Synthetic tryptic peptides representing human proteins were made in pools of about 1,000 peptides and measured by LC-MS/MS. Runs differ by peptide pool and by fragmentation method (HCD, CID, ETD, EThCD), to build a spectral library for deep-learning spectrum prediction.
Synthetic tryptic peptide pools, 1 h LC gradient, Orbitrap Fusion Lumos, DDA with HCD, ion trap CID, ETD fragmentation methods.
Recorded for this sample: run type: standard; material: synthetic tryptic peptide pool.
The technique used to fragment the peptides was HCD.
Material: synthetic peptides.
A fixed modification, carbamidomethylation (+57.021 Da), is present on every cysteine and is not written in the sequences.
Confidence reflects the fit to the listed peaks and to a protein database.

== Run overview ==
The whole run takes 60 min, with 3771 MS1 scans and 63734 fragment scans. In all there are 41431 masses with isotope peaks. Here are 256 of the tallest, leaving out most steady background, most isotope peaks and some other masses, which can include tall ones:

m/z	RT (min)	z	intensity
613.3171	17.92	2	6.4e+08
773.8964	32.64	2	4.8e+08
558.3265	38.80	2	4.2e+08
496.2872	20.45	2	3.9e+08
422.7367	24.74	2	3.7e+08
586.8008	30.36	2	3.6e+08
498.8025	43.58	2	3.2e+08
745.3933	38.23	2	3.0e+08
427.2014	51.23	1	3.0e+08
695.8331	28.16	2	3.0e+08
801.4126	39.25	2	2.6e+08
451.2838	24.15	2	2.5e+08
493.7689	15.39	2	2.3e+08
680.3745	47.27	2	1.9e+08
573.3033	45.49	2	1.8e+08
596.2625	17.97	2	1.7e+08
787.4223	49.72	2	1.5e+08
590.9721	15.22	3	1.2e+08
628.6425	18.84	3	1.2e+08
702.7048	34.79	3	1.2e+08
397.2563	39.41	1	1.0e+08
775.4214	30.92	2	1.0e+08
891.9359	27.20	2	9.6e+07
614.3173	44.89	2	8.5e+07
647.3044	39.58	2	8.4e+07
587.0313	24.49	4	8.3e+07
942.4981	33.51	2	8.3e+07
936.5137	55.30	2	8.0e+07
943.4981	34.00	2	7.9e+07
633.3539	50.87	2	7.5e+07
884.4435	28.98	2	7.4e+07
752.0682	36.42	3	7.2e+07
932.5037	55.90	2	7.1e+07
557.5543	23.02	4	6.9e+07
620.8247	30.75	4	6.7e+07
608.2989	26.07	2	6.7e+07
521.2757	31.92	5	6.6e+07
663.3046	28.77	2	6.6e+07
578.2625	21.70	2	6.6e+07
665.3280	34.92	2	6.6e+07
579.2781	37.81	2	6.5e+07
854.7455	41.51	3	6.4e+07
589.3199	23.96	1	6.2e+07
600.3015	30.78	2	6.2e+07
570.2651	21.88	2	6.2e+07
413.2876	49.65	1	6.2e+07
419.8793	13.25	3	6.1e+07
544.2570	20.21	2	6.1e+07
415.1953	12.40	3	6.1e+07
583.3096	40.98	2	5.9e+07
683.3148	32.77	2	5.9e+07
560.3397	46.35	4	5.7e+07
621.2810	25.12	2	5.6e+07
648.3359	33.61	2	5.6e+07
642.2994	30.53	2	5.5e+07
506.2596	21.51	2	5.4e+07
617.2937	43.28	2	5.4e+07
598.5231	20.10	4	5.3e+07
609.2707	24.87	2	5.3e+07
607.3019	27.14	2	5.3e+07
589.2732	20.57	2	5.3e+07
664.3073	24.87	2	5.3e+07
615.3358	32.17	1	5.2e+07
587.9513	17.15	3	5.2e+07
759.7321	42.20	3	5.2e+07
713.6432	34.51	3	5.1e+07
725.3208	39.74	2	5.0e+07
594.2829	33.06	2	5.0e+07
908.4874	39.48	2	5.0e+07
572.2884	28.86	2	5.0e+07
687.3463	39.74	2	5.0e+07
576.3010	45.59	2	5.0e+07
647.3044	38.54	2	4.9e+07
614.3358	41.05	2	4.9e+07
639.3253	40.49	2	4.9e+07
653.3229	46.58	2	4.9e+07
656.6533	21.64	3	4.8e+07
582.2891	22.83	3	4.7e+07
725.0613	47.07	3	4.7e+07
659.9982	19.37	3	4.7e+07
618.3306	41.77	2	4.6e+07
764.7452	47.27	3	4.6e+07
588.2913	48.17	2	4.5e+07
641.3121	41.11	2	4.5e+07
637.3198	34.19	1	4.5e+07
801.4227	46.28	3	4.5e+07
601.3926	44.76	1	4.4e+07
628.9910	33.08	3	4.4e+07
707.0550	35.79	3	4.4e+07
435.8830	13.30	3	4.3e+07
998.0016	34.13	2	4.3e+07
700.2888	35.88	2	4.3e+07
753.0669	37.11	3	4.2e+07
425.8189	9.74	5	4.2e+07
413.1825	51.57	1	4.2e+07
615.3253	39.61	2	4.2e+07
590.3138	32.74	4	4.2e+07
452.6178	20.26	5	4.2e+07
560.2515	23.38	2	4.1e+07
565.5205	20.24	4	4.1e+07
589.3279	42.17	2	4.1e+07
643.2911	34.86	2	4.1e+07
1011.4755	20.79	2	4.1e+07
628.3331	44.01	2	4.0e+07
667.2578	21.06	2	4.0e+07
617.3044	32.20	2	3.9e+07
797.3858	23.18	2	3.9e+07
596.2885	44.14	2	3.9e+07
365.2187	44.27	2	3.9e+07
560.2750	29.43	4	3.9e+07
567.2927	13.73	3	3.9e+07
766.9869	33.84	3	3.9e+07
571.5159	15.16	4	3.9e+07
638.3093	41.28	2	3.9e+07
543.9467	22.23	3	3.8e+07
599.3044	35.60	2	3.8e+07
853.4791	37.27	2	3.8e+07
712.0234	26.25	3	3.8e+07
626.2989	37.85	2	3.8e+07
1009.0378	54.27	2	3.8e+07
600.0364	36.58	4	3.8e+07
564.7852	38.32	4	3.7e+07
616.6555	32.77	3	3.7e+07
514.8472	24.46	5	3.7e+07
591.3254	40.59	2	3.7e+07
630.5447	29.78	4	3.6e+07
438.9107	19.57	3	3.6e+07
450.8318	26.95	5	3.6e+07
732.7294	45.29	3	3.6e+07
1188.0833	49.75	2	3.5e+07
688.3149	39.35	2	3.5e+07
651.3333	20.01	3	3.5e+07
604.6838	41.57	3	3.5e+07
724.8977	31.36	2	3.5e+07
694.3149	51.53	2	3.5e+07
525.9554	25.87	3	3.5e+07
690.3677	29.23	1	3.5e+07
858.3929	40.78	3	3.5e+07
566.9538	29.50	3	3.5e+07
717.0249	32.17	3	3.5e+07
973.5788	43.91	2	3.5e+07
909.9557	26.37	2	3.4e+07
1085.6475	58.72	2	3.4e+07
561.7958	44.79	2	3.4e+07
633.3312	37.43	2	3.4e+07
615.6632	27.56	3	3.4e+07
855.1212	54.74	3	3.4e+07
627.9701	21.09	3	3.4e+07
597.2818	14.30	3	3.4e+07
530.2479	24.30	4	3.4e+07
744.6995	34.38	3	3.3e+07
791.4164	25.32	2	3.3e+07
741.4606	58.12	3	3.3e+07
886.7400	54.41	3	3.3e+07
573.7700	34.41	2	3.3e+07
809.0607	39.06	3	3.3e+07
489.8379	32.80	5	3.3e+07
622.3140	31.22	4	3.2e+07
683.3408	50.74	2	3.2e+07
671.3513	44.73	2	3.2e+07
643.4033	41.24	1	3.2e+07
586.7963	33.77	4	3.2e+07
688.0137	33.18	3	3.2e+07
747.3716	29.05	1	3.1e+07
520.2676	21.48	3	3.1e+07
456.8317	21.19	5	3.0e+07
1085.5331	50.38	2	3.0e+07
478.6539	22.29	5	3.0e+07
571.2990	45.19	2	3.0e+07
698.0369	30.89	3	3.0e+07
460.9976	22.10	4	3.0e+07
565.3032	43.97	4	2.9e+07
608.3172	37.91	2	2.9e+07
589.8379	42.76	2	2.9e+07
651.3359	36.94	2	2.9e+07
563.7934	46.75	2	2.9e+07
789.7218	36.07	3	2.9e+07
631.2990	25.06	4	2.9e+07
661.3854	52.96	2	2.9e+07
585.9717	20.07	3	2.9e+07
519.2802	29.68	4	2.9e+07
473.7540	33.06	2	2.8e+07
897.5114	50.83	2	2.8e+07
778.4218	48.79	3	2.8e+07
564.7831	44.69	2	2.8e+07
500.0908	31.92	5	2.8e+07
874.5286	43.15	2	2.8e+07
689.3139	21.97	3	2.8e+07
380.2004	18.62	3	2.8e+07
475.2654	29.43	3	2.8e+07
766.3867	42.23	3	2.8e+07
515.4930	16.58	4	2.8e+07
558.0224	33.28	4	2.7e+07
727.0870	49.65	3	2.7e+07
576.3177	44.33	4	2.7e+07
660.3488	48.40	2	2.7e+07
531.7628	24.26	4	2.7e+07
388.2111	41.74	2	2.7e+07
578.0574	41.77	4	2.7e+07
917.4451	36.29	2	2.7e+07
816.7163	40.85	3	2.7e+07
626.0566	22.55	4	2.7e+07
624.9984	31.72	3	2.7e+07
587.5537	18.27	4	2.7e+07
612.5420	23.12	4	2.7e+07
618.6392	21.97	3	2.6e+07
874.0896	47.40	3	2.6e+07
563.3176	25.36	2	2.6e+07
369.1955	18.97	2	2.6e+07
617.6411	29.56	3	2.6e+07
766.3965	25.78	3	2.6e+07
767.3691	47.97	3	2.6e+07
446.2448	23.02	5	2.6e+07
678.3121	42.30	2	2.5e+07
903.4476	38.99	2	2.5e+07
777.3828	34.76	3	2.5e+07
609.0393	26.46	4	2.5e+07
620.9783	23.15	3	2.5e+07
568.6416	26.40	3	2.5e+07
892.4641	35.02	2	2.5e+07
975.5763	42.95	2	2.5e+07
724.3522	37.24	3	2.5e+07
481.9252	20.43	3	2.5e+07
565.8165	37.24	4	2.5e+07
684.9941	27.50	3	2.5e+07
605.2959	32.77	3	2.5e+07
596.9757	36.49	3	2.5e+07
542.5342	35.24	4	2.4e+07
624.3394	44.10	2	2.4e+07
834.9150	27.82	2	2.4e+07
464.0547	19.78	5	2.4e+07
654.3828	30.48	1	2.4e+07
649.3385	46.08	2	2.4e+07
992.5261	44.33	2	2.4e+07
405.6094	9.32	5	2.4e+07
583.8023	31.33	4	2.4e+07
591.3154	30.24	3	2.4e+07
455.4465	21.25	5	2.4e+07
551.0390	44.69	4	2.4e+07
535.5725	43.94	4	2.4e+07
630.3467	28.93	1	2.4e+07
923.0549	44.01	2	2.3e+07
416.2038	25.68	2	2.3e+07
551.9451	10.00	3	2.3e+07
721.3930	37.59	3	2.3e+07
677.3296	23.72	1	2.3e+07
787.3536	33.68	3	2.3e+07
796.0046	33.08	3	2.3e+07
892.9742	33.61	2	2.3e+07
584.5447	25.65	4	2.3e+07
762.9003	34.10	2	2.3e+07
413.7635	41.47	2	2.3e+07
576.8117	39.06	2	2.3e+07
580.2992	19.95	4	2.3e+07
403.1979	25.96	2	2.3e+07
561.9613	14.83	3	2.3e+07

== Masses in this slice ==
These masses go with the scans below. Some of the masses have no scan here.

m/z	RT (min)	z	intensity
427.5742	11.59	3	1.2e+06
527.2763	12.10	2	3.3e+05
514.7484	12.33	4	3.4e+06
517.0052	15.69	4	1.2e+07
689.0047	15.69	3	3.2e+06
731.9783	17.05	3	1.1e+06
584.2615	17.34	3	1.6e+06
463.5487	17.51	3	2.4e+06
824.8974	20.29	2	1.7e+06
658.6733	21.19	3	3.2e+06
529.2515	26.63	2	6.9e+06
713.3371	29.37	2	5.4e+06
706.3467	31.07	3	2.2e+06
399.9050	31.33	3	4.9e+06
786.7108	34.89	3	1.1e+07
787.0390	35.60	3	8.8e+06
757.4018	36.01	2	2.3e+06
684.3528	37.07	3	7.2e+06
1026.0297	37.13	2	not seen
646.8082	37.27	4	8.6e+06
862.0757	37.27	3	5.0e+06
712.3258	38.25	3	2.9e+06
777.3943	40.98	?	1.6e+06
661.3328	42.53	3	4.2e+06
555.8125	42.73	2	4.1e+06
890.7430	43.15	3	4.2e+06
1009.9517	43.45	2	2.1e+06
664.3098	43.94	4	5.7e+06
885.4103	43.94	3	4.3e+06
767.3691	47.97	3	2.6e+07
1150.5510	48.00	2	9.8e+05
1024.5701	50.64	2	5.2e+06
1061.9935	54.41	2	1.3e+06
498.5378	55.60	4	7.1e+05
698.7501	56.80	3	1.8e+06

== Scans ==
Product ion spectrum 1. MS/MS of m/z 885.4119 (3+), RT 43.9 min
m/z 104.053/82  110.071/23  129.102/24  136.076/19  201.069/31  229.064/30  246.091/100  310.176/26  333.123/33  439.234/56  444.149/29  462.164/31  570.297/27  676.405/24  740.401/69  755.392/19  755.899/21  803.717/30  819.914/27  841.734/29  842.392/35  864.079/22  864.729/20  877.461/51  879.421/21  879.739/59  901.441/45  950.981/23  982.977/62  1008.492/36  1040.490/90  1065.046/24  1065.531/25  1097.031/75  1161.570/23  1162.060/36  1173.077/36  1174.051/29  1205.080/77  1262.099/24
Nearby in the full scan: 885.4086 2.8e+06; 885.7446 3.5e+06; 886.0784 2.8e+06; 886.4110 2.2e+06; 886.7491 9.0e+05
Peptide: MNSELDYYEKFEEVHGILM(+15.99)YK 99%
Explained peaks: imm. M (104.053), imm. H (110.071), y1-H2O (129.102), imm. Y (136.076), b2-NH3 (229.064), b2 (246.091), y2 (310.176), b3 (333.123), y7++ (439.234), b4 (462.164), y4 (570.297), y6-CH4SO (676.405), y6 (740.401), y12++ (755.392), y12++ isotope (755.899), y19+++ (803.717), y13++ (819.914), y20+++ (841.734), prec-CH4SO+++ (864.079), y7 (877.461), prec-NH3+++ (879.739), y14++ (901.441), y15-CH4SO++ (950.981), y15++ (982.977), y16-CH4SO++ (1008.492), y16++ (1040.490), y17-CH4SO++ (1065.046), y17-CH4SO++ isotope (1065.531), y17++ (1097.031), y19-CH4SO++ (1173.077), y19++ (1205.080), y20++ (1262.099)

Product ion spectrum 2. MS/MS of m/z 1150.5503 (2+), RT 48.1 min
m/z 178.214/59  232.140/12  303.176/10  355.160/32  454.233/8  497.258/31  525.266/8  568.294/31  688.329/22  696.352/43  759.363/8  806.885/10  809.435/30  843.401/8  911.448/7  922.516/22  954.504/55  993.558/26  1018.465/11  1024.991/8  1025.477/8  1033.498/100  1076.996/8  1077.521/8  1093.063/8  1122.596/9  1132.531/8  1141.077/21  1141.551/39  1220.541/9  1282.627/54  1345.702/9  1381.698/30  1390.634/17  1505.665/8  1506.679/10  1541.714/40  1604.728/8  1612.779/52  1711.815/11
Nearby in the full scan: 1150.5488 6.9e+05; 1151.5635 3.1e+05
Peptide: FSPEQVACVCEALLQAGHAGR 99%
Explained peaks: y2 (232.140), y3 (303.176), int. PEQ (355.160), int. PEQV (454.233), y5 (497.258), int. PEQVA (525.266), y6 (568.294), b6 (688.329), y7 (696.352), b7 (759.363), y15++ (806.885), y8 (809.435), y17-H2O++ (911.448), y9 (922.516), y10 (993.558), b9 (1018.465), y19-NH3++ (1024.991), y19-NH3++ isotope (1025.477), y19++ (1033.498), y11 (1122.596), prec-H2O++ (1141.551), y12 (1282.627), y13 (1381.698), y14 (1541.714), b14 (1604.728), y15 (1612.779), y16 (1711.815)

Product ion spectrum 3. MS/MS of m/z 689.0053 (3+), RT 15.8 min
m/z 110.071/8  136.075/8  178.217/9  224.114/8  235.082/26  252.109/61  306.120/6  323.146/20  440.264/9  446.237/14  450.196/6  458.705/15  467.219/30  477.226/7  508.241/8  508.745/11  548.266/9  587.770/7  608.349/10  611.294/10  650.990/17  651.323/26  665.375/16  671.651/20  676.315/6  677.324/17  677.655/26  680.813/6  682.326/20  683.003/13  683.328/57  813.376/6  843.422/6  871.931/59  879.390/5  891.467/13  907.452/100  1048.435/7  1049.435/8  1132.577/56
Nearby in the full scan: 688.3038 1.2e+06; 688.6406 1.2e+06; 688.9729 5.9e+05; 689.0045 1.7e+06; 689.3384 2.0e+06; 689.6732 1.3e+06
Peptide: NHAGGQRPDPGSPEGPAPPAR 90%
Explained peaks: imm. H (110.071), a2 (224.114), b2-NH3 (235.082), b2 (252.109), b3-NH3 (306.120), b3 (323.146), y4 (440.264), y9++ (446.237), b9-NH3++ (458.705), b9++ (467.219), b12++ (587.770), y6 (608.349), y20+++ (650.990), y20+++ isotope (651.323), y7 (665.375), prec-H2O+++ (683.003), prec-NH3+++ (683.328), b17++ (813.376), y17++ (843.422), y18++ (871.931), y9 (891.467), y19++ (907.452), y12 (1132.577)
Looks chimeric with: GSYGSTAHASEPGGQQAAACR/3 at m/z 688.31, with y4 (477.226), y5 (548.266), y6 (676.315), b11 (1048.435)

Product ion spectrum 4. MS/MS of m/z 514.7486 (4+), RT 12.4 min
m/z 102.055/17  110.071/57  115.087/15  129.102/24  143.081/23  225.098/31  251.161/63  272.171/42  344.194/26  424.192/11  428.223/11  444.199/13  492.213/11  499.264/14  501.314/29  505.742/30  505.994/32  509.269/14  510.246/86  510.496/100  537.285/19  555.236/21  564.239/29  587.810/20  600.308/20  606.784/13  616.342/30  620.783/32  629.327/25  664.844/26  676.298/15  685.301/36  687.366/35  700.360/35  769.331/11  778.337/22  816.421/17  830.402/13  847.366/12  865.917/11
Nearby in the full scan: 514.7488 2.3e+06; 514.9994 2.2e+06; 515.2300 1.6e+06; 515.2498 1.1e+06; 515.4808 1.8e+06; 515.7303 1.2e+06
Peptide: STASHSSSHTSGIEADTKPR 90%
Explained peaks: imm. E (102.055), imm. H (110.071), int. SH (225.098), y4++ (251.161), y2 (272.171), y6++ (344.194), b10++ (492.213), y4 (501.314), prec-H2O++++ (510.246), prec-NH3++++ (510.496), y10++ (537.285), b12-H2O++ (555.236), b12++ (564.239), y11++ (587.810), y5 (616.342), b13++ (620.783), b14-H2O++ (676.298), b14++ (685.301), b16-H2O++ (769.331), b16++ (778.337), y7 (816.421)

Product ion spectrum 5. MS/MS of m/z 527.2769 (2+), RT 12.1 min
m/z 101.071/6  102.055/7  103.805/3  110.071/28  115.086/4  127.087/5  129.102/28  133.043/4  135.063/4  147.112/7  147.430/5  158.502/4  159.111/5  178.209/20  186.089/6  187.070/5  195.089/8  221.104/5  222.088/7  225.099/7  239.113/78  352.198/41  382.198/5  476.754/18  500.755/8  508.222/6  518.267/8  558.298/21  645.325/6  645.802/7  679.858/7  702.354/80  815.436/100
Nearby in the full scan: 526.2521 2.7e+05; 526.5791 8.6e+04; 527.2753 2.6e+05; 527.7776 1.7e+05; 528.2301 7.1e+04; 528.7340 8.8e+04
Peptide: THLGSPSAQR 99%
Explained peaks: imm. Q (101.071), imm. H (110.071), b2-H2O (221.104), b2 (239.113), b3 (352.198), y9++ (476.754), prec-H2O++ (518.267), y5 (558.298), y6 (645.325), y7 (702.354), y8 (815.436)

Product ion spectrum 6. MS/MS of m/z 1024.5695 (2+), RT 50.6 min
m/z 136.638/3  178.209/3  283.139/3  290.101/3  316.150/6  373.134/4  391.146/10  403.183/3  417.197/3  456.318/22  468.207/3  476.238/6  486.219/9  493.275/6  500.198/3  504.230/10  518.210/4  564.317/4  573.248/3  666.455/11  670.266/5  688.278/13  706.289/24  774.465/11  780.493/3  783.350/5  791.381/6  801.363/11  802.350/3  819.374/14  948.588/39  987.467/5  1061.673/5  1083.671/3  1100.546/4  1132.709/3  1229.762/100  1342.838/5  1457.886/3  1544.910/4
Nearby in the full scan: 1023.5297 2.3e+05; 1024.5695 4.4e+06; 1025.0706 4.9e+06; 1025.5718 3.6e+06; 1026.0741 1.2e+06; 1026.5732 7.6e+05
Peptide: SSTDLSDIPALPANPIPVIK 99%
Explained peaks: int. PAN (283.139), int. DLS (316.150), b4-H2O (373.134), b4 (391.146), int. STDL (417.197), y4 (456.318), a5 (476.238), b5-H2O (486.219), int. PANPI (493.275), b5 (504.230), int. PALPAN (564.317), b6-H2O (573.248), y6 (666.455), b7-H2O (688.278), b7 (706.289), y7 (780.493), a8 (791.381), b8-H2O (801.363), b8 (819.374), y9 (948.588), b10 (987.467), y10 (1061.673), b11 (1100.546), y11 (1132.709), y12 (1229.762), y13 (1342.838), y15 (1544.910)

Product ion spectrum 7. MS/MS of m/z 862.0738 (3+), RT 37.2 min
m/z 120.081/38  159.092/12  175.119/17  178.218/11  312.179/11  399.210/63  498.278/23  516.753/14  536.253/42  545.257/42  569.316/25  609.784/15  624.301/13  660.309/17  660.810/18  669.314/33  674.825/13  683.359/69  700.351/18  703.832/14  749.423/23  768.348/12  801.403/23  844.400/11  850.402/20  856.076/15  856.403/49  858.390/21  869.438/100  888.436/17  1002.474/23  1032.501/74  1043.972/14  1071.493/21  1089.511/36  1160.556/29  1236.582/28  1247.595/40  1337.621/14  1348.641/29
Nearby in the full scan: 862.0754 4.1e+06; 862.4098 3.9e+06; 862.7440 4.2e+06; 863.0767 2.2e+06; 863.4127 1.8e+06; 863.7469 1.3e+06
Peptide: RPNANFTSNSFTSQYWNAVSHR 99%
Explained peaks: imm. F (120.081), imm. W (159.092), y1 (175.119), y2 (312.179), y3 (399.210), y4 (498.278), y8++ (516.753), b5-NH3 (536.253), b10++ (545.257), y5 (569.316), b11-H2O++ (609.784), y10++ (624.301), b12-H2O++ (660.309), b12-NH3++ (660.810), b12++ (669.314), y11++ (674.825), y6 (683.359), b6 (700.351), b13-H2O++ (703.832), b14-NH3++ (768.348), b7 (801.403), prec-H2O+++ (856.076), prec-NH3+++ (856.403), b15++ (858.390), y7 (869.438), b8 (888.436), b9 (1002.474), y8 (1032.501), b18++ (1043.972), b10-H2O (1071.493), b10 (1089.511), y9 (1160.556), b11 (1236.582), y10 (1247.595), b12 (1337.621), y11 (1348.641)

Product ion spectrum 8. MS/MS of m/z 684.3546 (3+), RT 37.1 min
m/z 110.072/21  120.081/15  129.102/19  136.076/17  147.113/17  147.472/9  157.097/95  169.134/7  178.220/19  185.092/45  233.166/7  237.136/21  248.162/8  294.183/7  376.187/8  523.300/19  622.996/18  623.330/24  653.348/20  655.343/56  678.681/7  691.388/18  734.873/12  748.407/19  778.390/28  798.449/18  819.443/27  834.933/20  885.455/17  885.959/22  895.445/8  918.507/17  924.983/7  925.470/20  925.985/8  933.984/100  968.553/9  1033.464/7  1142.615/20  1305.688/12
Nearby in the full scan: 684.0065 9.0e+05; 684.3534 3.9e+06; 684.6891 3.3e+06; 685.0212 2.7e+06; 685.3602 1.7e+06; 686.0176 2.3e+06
Peptide: PSPTLSYYSSGLHNISVTK 99%
Explained peaks: imm. H (110.072), y1-H2O (129.102), imm. Y (136.076), y1 (147.113), a2 (157.097), b2 (185.092), y2 (248.162), y17+++ (622.996), y17+++ isotope (623.330), y12++ (653.348), prec-NH3+++ (678.681), y13++ (734.873), y14++ (778.390), y7 (798.449), y15++ (834.933), y16++ (885.455), y16++ isotope (885.959), y17-H2O++ (924.983), y17-NH3++ (925.470), y17-NH3++ isotope (925.985), y17++ (933.984), y9 (968.553), y11 (1142.615), y12 (1305.688)

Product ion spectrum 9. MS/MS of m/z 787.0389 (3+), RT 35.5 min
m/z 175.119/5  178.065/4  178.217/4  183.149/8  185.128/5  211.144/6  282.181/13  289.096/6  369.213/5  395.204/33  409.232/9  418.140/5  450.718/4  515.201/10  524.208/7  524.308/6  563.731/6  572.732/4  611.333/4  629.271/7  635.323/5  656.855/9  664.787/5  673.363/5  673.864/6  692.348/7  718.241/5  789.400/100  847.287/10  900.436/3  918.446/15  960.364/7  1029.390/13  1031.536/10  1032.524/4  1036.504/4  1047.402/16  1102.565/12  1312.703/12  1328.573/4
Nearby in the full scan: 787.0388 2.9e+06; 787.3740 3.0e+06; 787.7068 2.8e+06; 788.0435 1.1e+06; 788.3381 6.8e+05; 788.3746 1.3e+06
Peptide: CQEN(+0.98)GQELSPIALEPGPEPHR 85% / CQENGQ(+0.98)ELSPIALEPGPEPHR 10%
Localization is not certain.
Explained peaks, assuming the first: y1 (175.119), int. PI-CO (183.149), int. IA (185.128), int. PI (211.144), int. PIA (282.181), b2 (289.096), int. SPIA (369.213), y7++ (395.204), y3 (409.232), b3 (418.140), y8-H2O++ (450.718), int. PIALE (524.308), y5 (635.323), y12++ (656.855), y6 (692.348), b6 (718.241), y7 (789.400), b7 (847.287), y8-H2O (900.436), y8 (918.446), b8 (960.364), b9-H2O (1029.390), y9 (1031.536), y9 isotope (1032.524), b9 (1047.402), y10 (1102.565), y12 (1312.703), b12 (1328.573)

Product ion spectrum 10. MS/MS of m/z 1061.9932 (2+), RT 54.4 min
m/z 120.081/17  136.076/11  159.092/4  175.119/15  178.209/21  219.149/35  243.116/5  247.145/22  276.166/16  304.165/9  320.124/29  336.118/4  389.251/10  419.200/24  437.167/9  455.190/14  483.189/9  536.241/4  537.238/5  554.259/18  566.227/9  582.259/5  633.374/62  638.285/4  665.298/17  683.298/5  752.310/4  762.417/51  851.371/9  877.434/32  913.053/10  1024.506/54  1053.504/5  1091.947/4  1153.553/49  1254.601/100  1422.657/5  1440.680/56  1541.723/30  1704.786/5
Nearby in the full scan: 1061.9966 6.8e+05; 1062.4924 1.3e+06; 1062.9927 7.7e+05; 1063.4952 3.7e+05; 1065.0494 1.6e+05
Peptide: VFGDYTWTEFDEPFLTR 99%
Explained peaks: imm. F (120.081), imm. Y (136.076), imm. W (159.092), y1 (175.119), a2 (219.149), b2 (247.145), y2 (276.166), b3 (304.165), int. FGD (320.124), int. GDY (336.118), y3 (389.251), b4 (419.200), int. GDYT (437.167), int. FGDY (483.189), a5 (554.259), int. DYTW (566.227), b5 (582.259), y5 (633.374), b6-H2O (665.298), b6 (683.298), y6 (762.417), b7-H2O (851.371), y7 (877.434), y8 (1024.506), y9 (1153.553), y10 (1254.601), y11-H2O (1422.657), y11 (1440.680), y12 (1541.723), y13 (1704.786)

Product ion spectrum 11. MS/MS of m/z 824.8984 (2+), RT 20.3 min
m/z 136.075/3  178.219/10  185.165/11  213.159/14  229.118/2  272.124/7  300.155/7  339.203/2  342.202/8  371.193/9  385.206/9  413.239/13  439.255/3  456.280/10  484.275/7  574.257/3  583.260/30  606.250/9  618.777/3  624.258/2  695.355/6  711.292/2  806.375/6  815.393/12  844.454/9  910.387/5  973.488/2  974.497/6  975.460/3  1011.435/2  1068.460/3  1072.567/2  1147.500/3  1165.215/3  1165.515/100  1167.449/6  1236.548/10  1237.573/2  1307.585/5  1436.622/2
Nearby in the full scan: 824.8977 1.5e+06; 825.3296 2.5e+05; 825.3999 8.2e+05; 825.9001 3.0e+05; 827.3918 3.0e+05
Peptide: LVEAAPGTAQSDTTCK 99%
Explained peaks: a2 (185.165), b2 (213.159), int. VE (229.118), int. EAA (272.124), int. VEA (300.155), b3 (342.202), int. VEAA (371.193), b4 (413.239), a5 (456.280), b5 (484.275), y11-H2O++ (574.257), y11++ (583.260), y5-H2O (606.250), y12++ (618.777), y5 (624.258), y6 (711.292), y8 (910.387), y9 (1011.435), y10 (1068.460), y11-H2O (1147.500), y11 (1165.515), y12 (1236.548), y13 (1307.585), y14 (1436.622)

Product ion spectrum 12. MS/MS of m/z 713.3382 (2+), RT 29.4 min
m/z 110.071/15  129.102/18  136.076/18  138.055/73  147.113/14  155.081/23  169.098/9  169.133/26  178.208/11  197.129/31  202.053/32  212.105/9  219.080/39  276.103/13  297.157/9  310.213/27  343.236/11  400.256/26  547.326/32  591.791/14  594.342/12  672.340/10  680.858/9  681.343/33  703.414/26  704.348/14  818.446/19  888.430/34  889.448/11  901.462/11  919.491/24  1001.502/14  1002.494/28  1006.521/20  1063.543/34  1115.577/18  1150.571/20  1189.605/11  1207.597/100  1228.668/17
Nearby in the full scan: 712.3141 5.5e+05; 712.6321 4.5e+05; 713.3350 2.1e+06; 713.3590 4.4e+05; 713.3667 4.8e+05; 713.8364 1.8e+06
Peptide: AM(+15.99)GSGSTDGVFGPVK 99%
Explained peaks: y1-H2O (129.102), y1 (147.113), b2-CH4SO (155.081), int. PV-CO (169.133), int. PV (197.129), b3-CH4SO (212.105), b2 (219.080), b3 (276.103), y3 (343.236), y4 (400.256), y5 (547.326), prec-CH4SO++ (681.343), y7 (703.414), y8 (818.446), y9 (919.491), y10 (1006.521), y11 (1063.543), y12 (1150.571), y13 (1207.597)

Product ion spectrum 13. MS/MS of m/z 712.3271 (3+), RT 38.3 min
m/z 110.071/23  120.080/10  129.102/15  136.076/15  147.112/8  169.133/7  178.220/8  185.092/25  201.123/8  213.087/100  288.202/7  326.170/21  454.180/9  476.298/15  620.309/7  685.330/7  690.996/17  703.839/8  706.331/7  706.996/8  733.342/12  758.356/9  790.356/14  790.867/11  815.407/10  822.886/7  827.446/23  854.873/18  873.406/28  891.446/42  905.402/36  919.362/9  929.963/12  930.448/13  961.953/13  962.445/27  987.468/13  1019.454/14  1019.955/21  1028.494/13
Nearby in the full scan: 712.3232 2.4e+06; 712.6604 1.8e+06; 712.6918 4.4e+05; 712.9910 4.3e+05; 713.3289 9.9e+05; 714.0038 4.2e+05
Peptide: PDITEDCYLHPNILCM(+15.99)K 99%
Explained peaks: imm. H (110.071), y1-H2O (129.102), imm. Y (136.076), y1 (147.112), a2 (185.092), b2 (213.087), b3 (326.170), y3 (454.180), prec-CH4SO+++ (690.996), y12-CH4SO++ (758.356), y12++ (790.356), y12++ isotope (790.867), y13-CH4SO++ (822.886), y7-CH4SO (827.446), y13++ (854.873), y14-CH4SO++ (873.406), y7 (891.446), y14++ (905.402), y15++ (961.953), y15++ isotope (962.445), y16-CH4SO++ (987.468), y16++ (1019.454), y16++ isotope (1019.955), y8 (1028.494)

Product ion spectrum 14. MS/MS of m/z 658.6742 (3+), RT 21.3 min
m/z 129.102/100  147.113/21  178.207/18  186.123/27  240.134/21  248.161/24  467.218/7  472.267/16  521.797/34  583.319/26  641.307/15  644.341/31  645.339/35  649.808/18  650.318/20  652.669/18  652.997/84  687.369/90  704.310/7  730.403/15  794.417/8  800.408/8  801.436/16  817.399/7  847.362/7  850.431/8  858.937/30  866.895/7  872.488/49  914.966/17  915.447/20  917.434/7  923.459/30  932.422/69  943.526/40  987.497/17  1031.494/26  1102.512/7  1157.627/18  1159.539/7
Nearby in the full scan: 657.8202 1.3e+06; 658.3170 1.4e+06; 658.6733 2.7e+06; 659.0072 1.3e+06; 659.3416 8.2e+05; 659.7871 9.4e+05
Peptide: KEEETSIDVAGKPNEVTK 99%
Explained peaks: y1-H2O (129.102), y1 (147.113), int. GK (186.123), b2-H2O (240.134), y2 (248.161), y9++ (472.267), y10++ (521.797), prec-H2O+++ (652.669), prec-NH3+++ (652.997), y6 (687.369), b6 (704.310), y15++ (794.417), b7 (817.399), y16-NH3++ (850.431), y16++ (858.937), y8 (872.488), y17++ (923.459), b8 (932.422), y9 (943.526), prec++ (987.497), b9 (1031.494), b10 (1102.512), y11 (1157.627), b11 (1159.539)

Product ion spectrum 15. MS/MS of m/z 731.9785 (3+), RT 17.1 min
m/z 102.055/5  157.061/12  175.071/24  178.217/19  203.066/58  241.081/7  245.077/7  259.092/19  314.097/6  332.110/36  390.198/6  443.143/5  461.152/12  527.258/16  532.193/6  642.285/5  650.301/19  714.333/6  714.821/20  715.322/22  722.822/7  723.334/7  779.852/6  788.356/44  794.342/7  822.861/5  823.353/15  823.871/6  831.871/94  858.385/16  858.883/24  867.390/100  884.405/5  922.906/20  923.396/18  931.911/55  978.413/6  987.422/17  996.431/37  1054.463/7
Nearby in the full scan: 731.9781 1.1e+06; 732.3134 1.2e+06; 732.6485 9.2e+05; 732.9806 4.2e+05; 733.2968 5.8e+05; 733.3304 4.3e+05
Peptide: SDEEASFESEQANKDHNEK 99%
Explained peaks: imm. E (102.055), a2 (175.071), b2 (203.066), int. EE-H2O (241.081), int. DE (245.077), int. EE (259.092), b3-H2O (314.097), b3 (332.110), y3 (390.198), b4-H2O (443.143), b4 (461.152), y4 (527.258), b5 (532.193), y5 (642.285), y11++ (650.301), y12++ (714.821), y12++ isotope (715.322), y13++ (788.356), y14-H2O++ (822.861), y14-NH3++ (823.353), y14++ (831.871), y15-H2O++ (858.385), y15-NH3++ (858.883), y15++ (867.390), y16-H2O++ (922.906), y16-NH3++ (923.396), y16++ (931.911), y17-H2O++ (987.422), y17++ (996.431)

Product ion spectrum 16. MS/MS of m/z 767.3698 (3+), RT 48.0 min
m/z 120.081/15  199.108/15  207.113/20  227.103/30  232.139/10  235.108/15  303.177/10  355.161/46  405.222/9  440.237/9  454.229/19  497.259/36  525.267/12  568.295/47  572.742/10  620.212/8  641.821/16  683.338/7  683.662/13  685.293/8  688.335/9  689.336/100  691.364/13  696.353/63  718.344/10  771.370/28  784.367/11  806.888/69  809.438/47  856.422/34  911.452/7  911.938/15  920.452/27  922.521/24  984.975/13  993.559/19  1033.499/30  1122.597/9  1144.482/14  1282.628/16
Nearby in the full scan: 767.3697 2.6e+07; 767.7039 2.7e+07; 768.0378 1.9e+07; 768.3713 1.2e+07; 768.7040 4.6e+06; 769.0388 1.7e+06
Same neutral mass as scan 2, at another charge and at about the same time. Recurring here: scan 2's y7, y8, y9, y10, y11, y12, y15++ and y19++.
Peptide: FSPEQVACVCEALLQAGHAGR 99%
Explained peaks: imm. F (120.081), int. PE-CO (199.108), a2 (207.113), int. PE (227.103), y2 (232.139), b2 (235.108), y3 (303.177), int. PEQ (355.161), y8++ (405.222), y4 (440.237), int. PEQV (454.229), y5 (497.259), int. PEQVA (525.267), y6 (568.295), y12++ (641.821), int. PEQVAC (685.293), b6 (688.335), y19+++ (689.336), y7 (696.353), y20+++ (718.344), y14++ (771.370), y15++ (806.888), y8 (809.438), y16++ (856.422), y17-H2O++ (911.452), y17-NH3++ (911.938), y17++ (920.452), y9 (922.521), y18++ (984.975), y10 (993.559), y19++ (1033.499), y11 (1122.597), y12 (1282.628)

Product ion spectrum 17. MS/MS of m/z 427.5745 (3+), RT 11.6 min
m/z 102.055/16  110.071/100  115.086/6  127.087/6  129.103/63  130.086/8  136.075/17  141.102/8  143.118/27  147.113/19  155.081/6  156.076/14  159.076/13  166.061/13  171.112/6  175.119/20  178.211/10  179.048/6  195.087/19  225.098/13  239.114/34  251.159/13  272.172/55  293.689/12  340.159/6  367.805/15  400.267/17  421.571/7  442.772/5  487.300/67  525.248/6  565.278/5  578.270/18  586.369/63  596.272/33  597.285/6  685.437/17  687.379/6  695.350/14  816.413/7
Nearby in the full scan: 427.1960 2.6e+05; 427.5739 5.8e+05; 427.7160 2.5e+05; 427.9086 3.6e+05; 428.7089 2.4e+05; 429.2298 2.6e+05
Peptide: THSAAGAVVSKPR 99%
Explained peaks: imm. H (110.071), int. AV-CO (143.118), int. SA (159.076), int. AV (171.112), y1 (175.119), int. HS (225.098), b2 (239.114), y2 (272.172), y5++ (293.689), y3 (400.267), prec-H2O+++ (421.571), y9++ (442.772), y4 (487.300), b6 (525.248), b7-H2O (578.270), y5 (586.369), y6 (685.437), b8 (695.350)

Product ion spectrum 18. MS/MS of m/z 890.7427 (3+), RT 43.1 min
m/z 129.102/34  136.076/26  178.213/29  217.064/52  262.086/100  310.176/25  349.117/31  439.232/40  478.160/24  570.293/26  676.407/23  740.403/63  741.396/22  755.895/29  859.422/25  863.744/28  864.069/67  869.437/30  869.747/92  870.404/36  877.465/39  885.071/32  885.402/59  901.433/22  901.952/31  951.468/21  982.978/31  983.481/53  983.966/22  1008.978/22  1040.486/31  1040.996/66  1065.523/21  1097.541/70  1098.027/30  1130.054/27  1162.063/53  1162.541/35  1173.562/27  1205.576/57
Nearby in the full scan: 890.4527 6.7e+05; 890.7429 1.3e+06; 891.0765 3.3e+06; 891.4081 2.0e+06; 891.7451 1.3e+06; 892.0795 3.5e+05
Compared with scan 1, this peptide measures about 15.99 Da heavier. Shared peaks include that scan's y2, y4, y6, y7, y7++, y14++, y15++ and y16++. Shifted by that mass: that scan's b2 to 262.086, b3 to 349.117, b4 to 478.160.
Peptide: M(+15.99)NSELDYYEKFEEVHGILM(+15.99)YK 99%
Explained peaks: y1-H2O (129.102), imm. Y (136.076), b2 (262.086), y2 (310.176), b3 (349.117), y7++ (439.232), b4 (478.160), y4 (570.293), y6-CH4SO (676.407), y6 (740.403), y6 isotope (741.396), y14-CH4SO++ (869.437), y7 (877.465), prec-NH3+++ (885.071), prec-NH3+++ isotope (885.402), y14++ (901.433), y15++ (982.978), y15++ isotope (983.481), y16++ (1040.486), y16++ isotope (1040.996)

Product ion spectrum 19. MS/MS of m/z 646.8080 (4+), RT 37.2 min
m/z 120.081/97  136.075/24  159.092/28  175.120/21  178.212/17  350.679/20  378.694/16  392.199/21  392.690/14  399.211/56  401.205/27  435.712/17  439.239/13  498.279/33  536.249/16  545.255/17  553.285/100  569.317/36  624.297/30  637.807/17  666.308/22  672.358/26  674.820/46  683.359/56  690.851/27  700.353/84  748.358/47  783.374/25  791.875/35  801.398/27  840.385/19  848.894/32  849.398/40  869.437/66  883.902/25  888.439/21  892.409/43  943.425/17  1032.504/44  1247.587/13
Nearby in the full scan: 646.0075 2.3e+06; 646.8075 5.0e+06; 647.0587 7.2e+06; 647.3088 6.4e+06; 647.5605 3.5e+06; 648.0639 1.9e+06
The same neutral mass as scan 7, at another charge and at about the same time. Recurring here: scan 7's y4, y5, y6, y7, y8, y10, y10++ and y11++.
Peptide: RPNANFTSNSFTSQYWNAVSHR 99%
Explained peaks: imm. F (120.081), imm. Y (136.075), imm. W (159.092), y1 (175.120), b6++ (350.679), b7-H2O++ (392.199), b7-NH3++ (392.690), y3 (399.211), b7++ (401.205), b8-H2O++ (435.712), b4 (439.239), y4 (498.279), b5-NH3 (536.249), b10++ (545.255), b5 (553.285), y5 (569.317), y10++ (624.297), a6 (672.358), y11++ (674.820), y6 (683.359), b6 (700.353), y12++ (748.358), y13++ (791.875), b7 (801.398), y14-NH3++ (840.385), y14++ (848.894), b15-H2O++ (849.398), y7 (869.437), y15-NH3++ (883.902), b8 (888.439), y15++ (892.409), y8 (1032.504), y10 (1247.587)

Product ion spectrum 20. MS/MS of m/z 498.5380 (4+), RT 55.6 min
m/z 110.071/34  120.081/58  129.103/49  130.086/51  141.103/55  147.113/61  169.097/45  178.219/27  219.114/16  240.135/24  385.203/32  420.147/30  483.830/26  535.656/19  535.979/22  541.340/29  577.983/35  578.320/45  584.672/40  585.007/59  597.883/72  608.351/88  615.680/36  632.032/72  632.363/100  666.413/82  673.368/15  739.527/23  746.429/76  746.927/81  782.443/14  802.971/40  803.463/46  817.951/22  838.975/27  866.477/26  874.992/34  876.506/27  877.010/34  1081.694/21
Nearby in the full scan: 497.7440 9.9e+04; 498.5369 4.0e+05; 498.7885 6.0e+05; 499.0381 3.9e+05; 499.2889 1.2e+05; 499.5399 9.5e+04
Peptide: PAAFLCHLDNLLRPLLK 99%
Explained peaks: imm. H (110.071), imm. F (120.081), y1-H2O (129.103), y1-NH3 (130.086), a2 (141.103), y1 (147.113), b2 (169.097), int. AF (219.114), b3 (240.135), y8++ (483.830), y13+++ (535.656), y9++ (541.340), b15+++ (577.983), b15+++ isotope (578.320), y14+++ (584.672), y14+++ isotope (585.007), y10++ (597.883), y15+++ (608.351), b16+++ (615.680), y16+++ (632.032), y16+++ isotope (632.363), y11++ (666.413), y6 (739.527), y12++ (746.429), y12++ isotope (746.927), y13++ (802.971), y13++ isotope (803.463), b15++ (866.477), y14++ (876.506), y14++ isotope (877.010)

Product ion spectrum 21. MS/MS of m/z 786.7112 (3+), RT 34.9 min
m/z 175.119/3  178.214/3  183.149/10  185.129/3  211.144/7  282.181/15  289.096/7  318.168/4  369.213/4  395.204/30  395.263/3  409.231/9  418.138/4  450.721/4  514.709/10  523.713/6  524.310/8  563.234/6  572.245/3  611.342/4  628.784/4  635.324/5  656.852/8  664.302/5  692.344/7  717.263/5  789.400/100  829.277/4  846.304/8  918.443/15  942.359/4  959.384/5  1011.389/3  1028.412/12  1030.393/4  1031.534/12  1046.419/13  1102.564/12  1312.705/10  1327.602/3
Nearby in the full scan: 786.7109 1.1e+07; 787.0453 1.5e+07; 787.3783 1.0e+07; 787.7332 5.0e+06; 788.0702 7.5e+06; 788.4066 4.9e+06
Relative to scan 9, this peptide measures about 0.98 Da lighter. Recurring here: scan 9's y6, y7, y7++, y8, y9, y10, y12 and y12++. Moved by the same mass: that scan's b6 to 717.263, b7 to 846.304, b8 to 959.384, b9 to 1046.419, b12 to 1327.602.
Peptide: CQENGQELSPIALEPGPEPHR 99%
Explained peaks: y1 (175.119), int. PI-CO (183.149), int. IA (185.129), int. PI (211.144), int. PIA (282.181), b2 (289.096), y5++ (318.168), int. SPIA (369.213), y7++ (395.204), int. PIAL (395.263), y3 (409.231), b3 (418.138), y8-H2O++ (450.721), int. PIALE (524.310), y5 (635.324), y12++ (656.852), y6 (692.344), b6 (717.263), y7 (789.400), b7-NH3 (829.277), b7 (846.304), y8 (918.443), b8-NH3 (942.359), b8 (959.384), b9-H2O (1028.412), y9 (1031.534), b9 (1046.419), y10 (1102.564), y12 (1312.705), b12 (1327.602)

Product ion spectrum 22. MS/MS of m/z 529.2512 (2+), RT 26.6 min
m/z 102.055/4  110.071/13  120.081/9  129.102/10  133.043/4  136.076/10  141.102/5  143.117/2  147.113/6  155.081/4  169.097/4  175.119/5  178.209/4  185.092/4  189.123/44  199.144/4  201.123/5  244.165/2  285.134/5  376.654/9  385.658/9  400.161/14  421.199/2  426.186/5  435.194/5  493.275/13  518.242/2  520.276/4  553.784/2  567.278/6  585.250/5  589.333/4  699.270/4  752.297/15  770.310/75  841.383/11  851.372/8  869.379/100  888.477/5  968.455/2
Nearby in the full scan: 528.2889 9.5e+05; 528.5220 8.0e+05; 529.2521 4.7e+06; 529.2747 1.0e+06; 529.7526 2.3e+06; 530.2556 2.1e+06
Peptide: FHDPDSAVVA 99%
Explained peaks: imm. H (110.071), imm. F (120.081), y2 (189.123), int. VV (199.144), b2 (285.134), b7-H2O++ (376.654), b7++ (385.658), b3 (400.161), b8-H2O++ (426.186), b8++ (435.194), b6 (699.270), b7-H2O (752.297), b7 (770.310), a8 (841.383), b8-H2O (851.372), b8 (869.379), b9 (968.455)

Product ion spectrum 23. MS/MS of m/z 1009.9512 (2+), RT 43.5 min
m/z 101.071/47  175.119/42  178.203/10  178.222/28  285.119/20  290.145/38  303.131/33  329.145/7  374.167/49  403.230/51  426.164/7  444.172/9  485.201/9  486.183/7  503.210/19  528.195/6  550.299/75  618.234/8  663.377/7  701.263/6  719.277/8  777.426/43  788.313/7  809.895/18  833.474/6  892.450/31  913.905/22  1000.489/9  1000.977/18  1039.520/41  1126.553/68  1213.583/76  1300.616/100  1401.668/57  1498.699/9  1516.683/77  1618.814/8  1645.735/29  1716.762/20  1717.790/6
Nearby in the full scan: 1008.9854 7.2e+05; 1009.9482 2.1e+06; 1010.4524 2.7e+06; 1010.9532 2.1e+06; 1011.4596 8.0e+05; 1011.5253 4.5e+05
Peptide: SSQAEDTSSSFDNLFIDR 99%
Explained peaks: imm. Q (101.071), y1 (175.119), b3-H2O (285.119), y2 (290.145), b3 (303.131), int. QAE (329.145), b4 (374.167), y3 (403.230), int. QAED (444.172), b5-H2O (485.201), b5-NH3 (486.183), b5 (503.210), y4 (550.299), b6 (618.234), y5 (663.377), b7 (719.277), y6 (777.426), b8-H2O (788.313), y7 (892.450), y16-H2O++ (913.905), y8 (1039.520), y9 (1126.553), y10 (1213.583), y11 (1300.616), y12 (1401.668), y13 (1516.683), y14 (1645.735), y15 (1716.762), y15 isotope (1717.790)

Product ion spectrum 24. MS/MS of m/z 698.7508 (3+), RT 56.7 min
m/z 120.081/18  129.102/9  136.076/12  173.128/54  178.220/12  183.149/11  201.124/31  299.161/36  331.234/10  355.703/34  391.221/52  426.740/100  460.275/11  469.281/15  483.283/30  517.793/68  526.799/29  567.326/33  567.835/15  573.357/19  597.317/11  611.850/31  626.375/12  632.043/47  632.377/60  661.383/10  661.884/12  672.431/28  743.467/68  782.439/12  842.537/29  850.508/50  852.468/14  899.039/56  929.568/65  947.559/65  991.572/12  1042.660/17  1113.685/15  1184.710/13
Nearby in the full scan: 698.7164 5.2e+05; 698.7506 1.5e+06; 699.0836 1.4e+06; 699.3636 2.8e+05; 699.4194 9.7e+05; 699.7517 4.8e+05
Peptide: LPPPSPAHLAALSVAVIELAK 99%
Explained peaks: y1-H2O (129.102), a2 (183.149), y2-NH3 (201.124), y3 (331.234), y4 (460.275), b11-H2O++ (517.793), b11++ (526.799), y5 (573.357), y6 (672.431), y7 (743.467), y8 (842.537), y9 (929.568), y10 (1042.660), y11 (1113.685)

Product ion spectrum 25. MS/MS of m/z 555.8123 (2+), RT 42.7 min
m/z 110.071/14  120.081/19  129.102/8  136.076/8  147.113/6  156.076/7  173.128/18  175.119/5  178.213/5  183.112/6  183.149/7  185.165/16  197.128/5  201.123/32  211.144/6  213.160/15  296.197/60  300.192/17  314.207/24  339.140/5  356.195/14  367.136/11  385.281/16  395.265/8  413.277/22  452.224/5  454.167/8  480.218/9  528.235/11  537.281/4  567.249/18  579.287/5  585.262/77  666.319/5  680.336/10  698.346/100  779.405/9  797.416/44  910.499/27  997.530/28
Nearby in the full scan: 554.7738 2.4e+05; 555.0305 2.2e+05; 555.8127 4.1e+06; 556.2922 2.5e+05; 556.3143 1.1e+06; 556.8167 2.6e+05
Peptide: ISLVLGGDHSL 99%
Explained peaks: imm. H (110.071), a2 (173.128), b2-H2O (183.112), int. LV-CO (185.165), b2 (201.123), int. LV (213.160), b3-H2O (296.197), int. SLV (300.192), b3 (314.207), y3 (356.195), int. GGDH (367.136), a4 (385.281), b4-H2O (395.265), b4 (413.277), y5 (528.235), y6-H2O (567.249), y6 (585.262), y7-H2O (680.336), y7 (698.346), y8-H2O (779.405), y8 (797.416), y9 (910.499), y10 (997.530)

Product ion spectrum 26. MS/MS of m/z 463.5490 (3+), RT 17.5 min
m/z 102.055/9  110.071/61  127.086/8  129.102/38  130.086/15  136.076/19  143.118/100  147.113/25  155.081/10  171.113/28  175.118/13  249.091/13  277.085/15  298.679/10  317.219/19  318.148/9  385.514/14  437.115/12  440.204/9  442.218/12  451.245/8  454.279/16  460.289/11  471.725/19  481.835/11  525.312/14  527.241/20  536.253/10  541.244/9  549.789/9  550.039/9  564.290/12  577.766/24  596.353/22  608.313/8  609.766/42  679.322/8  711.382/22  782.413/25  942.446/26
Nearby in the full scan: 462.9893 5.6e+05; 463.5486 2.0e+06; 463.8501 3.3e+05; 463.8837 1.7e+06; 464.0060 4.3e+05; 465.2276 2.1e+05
Peptide: AVM(+15.99)ECADAAHGLK 99%
Explained peaks: imm. E (102.055), imm. H (110.071), y1-H2O (129.102), y1-NH3 (130.086), a2 (143.118), y1 (147.113), b2 (171.113), int. M(+15.99)E-CO (249.091), int. M(+15.99)E (277.085), y6++ (298.679), y3 (317.219), b3 (318.148), int. M(+15.99)EC (437.115), prec-CH4SO+++ (442.218), y4 (454.279), y9++ (471.725), y5 (525.312), y10-H2O++ (527.241), y10++ (536.253), y11-CH4SO++ (577.766), y6 (596.353), y11++ (609.766), y7 (711.382), y8 (782.413), y9 (942.446)

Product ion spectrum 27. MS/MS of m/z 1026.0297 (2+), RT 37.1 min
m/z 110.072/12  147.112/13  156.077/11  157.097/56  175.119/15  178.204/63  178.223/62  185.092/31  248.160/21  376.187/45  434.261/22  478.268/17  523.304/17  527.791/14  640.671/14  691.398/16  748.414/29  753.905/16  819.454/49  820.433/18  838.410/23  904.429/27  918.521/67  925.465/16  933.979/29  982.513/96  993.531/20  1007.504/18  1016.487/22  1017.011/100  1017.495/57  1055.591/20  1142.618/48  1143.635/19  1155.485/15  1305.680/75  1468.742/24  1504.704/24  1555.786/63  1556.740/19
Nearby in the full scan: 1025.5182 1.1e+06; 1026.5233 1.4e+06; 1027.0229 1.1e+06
The same neutral mass as scan 8, in a different charge state and at about the same time. The peaks in common include that scan's b2, y1, y2, y11, y12 and y17++.
Peptide: PSPTLSYYSSGLHNISVTK 99%
Explained peaks: imm. H (110.072), y1 (147.112), a2 (157.097), b2 (185.092), y2 (248.160), y4 (434.261), b5-H2O (478.268), y17-NH3++ (925.465), y17++ (933.979), prec-H2O++ (1017.011), y10 (1055.591), y11 (1142.618), y11 isotope (1143.635), y12 (1305.680), y13 (1468.742), b14 (1504.704), y14 (1555.786)

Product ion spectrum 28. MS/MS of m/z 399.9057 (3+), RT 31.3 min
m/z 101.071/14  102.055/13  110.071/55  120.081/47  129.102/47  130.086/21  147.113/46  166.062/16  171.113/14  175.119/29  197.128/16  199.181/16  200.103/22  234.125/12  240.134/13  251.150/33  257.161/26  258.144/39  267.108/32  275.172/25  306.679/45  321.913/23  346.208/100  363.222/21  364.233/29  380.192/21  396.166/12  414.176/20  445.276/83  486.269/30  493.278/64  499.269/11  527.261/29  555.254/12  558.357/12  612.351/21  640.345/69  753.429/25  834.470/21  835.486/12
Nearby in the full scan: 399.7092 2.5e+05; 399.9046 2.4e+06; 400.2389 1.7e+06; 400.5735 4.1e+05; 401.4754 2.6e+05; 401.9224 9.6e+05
Peptide: IIHEFLVAQK 99%
Explained peaks: imm. Q (101.071), imm. E (102.055), imm. H (110.071), imm. F (120.081), y1-H2O (129.102), y1-NH3 (130.086), y1 (147.113), int. VA (171.113), a2 (199.181), int. AQ (200.103), int. IH (251.150), y2-H2O (257.161), y2-NH3 (258.144), int. HE (267.108), y2 (275.172), y3 (346.208), b3 (364.233), int. IHE (380.192), int. HEF-H2O (396.166), int. HEF (414.176), y4 (445.276), y8++ (486.269), b4 (493.278), int. IHEF (527.261), y5 (558.357), a5 (612.351), b5 (640.345), b6 (753.429), y7 (834.470), y7 isotope (835.486)

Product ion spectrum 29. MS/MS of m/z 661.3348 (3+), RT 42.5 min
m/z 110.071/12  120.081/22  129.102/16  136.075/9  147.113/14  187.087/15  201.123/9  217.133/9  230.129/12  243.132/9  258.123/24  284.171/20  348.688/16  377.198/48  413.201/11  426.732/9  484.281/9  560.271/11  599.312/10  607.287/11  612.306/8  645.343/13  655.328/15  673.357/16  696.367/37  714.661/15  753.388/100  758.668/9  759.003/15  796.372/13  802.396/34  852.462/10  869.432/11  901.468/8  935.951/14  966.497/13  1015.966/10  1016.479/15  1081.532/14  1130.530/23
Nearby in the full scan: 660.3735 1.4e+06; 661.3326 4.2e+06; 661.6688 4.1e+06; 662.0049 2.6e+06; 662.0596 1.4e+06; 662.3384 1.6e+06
Peptide: FPSLDIEVDGGVGPDTVHK 99%
Explained peaks: imm. H (110.071), imm. F (120.081), y1-H2O (129.102), y1 (147.113), int. SL (201.123), a2 (217.133), int. IE (243.132), y2 (284.171), y6++ (348.688), y7++ (377.198), int. PSLD (413.201), y8++ (426.732), y4 (484.281), b5 (560.271), y5 (599.312), y18+++ (612.306), y13++ (655.328), b6 (673.357), y6 (696.367), y7 (753.388), b7 (802.396), y8 (852.462), y17++ (869.432), b8 (901.468), y10 (966.497), b9 (1016.479), y11 (1081.532), b11 (1130.530)

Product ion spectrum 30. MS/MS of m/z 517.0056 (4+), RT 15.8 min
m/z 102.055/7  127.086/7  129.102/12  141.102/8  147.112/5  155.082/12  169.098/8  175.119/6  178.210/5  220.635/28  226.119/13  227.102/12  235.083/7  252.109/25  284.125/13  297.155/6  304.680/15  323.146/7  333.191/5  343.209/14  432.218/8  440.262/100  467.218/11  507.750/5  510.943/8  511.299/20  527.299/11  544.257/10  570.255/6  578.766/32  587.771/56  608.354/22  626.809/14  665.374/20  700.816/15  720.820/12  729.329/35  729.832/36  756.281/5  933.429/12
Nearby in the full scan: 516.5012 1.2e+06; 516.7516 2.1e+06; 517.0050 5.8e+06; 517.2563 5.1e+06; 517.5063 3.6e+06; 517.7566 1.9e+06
The same neutral mass as scan 3, in a different charge state and at about the same time. Shared peaks include scan 3's b2, b3, b9++, b12++, y4, y6 and y7.
Peptide: NHAGGQRPDPGSPEGPAPPAR 99%
Explained peaks: imm. E (102.055), int. PG-CO (127.086), int. PA-CO (141.102), int. PG (155.082), int. PA (169.098), y1 (175.119), y4++ (220.635), int. GPA (226.119), int. PE (227.102), b2-NH3 (235.083), b2 (252.109), int. PEG (284.125), y6++ (304.680), b3 (323.146), y7++ (333.191), y3 (343.209), y4 (440.262), b9++ (467.218), y5 (511.299), b11++ (544.257), b12-H2O++ (578.766), b12++ (587.771), y6 (608.354), y7 (665.374), b14++ (700.816), b15-NH3++ (720.820), b15++ (729.329), b15++ isotope (729.832), b9 (933.429)

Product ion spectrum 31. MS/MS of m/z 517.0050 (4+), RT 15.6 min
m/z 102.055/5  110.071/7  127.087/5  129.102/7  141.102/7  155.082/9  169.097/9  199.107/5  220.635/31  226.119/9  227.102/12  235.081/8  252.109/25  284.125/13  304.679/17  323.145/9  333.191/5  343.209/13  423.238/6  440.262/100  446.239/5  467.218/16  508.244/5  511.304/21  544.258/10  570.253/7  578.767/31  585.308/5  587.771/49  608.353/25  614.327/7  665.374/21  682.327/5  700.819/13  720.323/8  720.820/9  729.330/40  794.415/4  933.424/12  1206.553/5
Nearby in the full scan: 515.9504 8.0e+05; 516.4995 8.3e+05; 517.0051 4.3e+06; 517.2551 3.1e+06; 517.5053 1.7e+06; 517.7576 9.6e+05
Same precursor as scan 30 and at about the same time. Recurring here: that scan's y3, y4, y4++, y5, y6, y6++, y7 and y7++.
Peptide: NHAGGQRPDPGSPEGPAPPAR 99%
Explained peaks: imm. E (102.055), imm. H (110.071), int. PG-CO (127.087), int. PA-CO (141.102), int. PG (155.082), int. PA (169.097), int. PE-CO (199.107), y4++ (220.635), int. GPA (226.119), int. PE (227.102), b2-NH3 (235.081), b2 (252.109), int. PEG (284.125), y6++ (304.679), b3 (323.145), y7++ (333.191), y3 (343.209), y4-NH3 (423.238), y4 (440.262), y9++ (446.239), b9++ (467.218), y5 (511.304), b11++ (544.258), b12-H2O++ (578.767), b12++ (587.771), y6 (608.353), y7 (665.374), b14++ (700.819), b15-H2O++ (720.323), b15-NH3++ (720.820), b15++ (729.330), y8 (794.415), b9 (933.424)

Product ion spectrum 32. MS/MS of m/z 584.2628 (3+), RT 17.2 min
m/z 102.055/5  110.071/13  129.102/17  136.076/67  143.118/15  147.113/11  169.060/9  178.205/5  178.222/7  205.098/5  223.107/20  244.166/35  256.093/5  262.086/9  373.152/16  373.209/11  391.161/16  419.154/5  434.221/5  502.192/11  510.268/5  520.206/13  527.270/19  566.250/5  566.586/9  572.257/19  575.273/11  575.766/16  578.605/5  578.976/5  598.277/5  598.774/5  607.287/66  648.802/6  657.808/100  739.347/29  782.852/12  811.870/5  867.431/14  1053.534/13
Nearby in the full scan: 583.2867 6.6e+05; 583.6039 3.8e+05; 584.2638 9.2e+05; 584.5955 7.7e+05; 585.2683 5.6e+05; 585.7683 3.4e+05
Peptide: EGSYTCSVQTQHEPK 99%
Explained peaks: a1 (102.055), imm. H (110.071), y1-H2O (129.102), imm. Y (136.076), y1 (147.113), b2-H2O (169.060), y2 (244.166), b3-H2O (256.093), int. TC (262.086), y3 (373.209), b4-H2O (419.154), y7++ (434.221), y4 (510.268), b5-H2O (520.206), y9++ (527.270), y10-H2O++ (598.277), y10-NH3++ (598.774), y10++ (607.287), y11-H2O++ (648.802), y11++ (657.808), y13++ (782.852), y7 (867.431), y9 (1053.534)

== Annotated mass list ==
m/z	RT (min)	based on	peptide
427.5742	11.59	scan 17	THSAAGAVVSKPR
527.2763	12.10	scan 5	THLGSPSAQR
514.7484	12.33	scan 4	STASHSSSHTSGIEADTKPR
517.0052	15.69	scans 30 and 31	NHAGGQRPDPGSPEGPAPPAR
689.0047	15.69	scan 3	NHAGGQRPDPGSPEGPAPPAR
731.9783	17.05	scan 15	SDEEASFESEQANKDHNEK
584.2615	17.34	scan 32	EGSYTCSVQTQHEPK
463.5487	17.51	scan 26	AVM(+15.99)ECADAAHGLK
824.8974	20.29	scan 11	LVEAAPGTAQSDTTCK
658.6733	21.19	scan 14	KEEETSIDVAGKPNEVTK
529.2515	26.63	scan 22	FHDPDSAVVA
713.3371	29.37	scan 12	AM(+15.99)GSGSTDGVFGPVK
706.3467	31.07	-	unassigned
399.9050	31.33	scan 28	IIHEFLVAQK
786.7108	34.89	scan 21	CQENGQELSPIALEPGPEPHR
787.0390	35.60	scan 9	CQEN(+0.98)GQELSPIALEPGPEPHR (site uncertain)
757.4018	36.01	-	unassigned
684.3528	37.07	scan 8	PSPTLSYYSSGLHNISVTK
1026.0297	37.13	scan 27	PSPTLSYYSSGLHNISVTK
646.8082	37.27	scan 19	RPNANFTSNSFTSQYWNAVSHR
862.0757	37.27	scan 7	RPNANFTSNSFTSQYWNAVSHR
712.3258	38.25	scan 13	PDITEDCYLHPNILCM(+15.99)K
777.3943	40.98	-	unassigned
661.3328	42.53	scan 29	FPSLDIEVDGGVGPDTVHK
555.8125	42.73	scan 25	ISLVLGGDHSL
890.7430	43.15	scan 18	M(+15.99)NSELDYYEKFEEVHGILM(+15.99)YK
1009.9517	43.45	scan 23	SSQAEDTSSSFDNLFIDR
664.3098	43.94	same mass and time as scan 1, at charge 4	MNSELDYYEKFEEVHGILM(+15.99)YK
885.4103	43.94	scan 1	MNSELDYYEKFEEVHGILM(+15.99)YK
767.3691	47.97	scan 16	FSPEQVACVCEALLQAGHAGR
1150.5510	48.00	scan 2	FSPEQVACVCEALLQAGHAGR
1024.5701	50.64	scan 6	SSTDLSDIPALPANPIPVIK
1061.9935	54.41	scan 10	VFGDYTWTEFDEPFLTR
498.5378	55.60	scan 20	PAAFLCHLDNLLRPLLK
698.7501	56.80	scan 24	LPPPSPAHLAALSVAVIELAK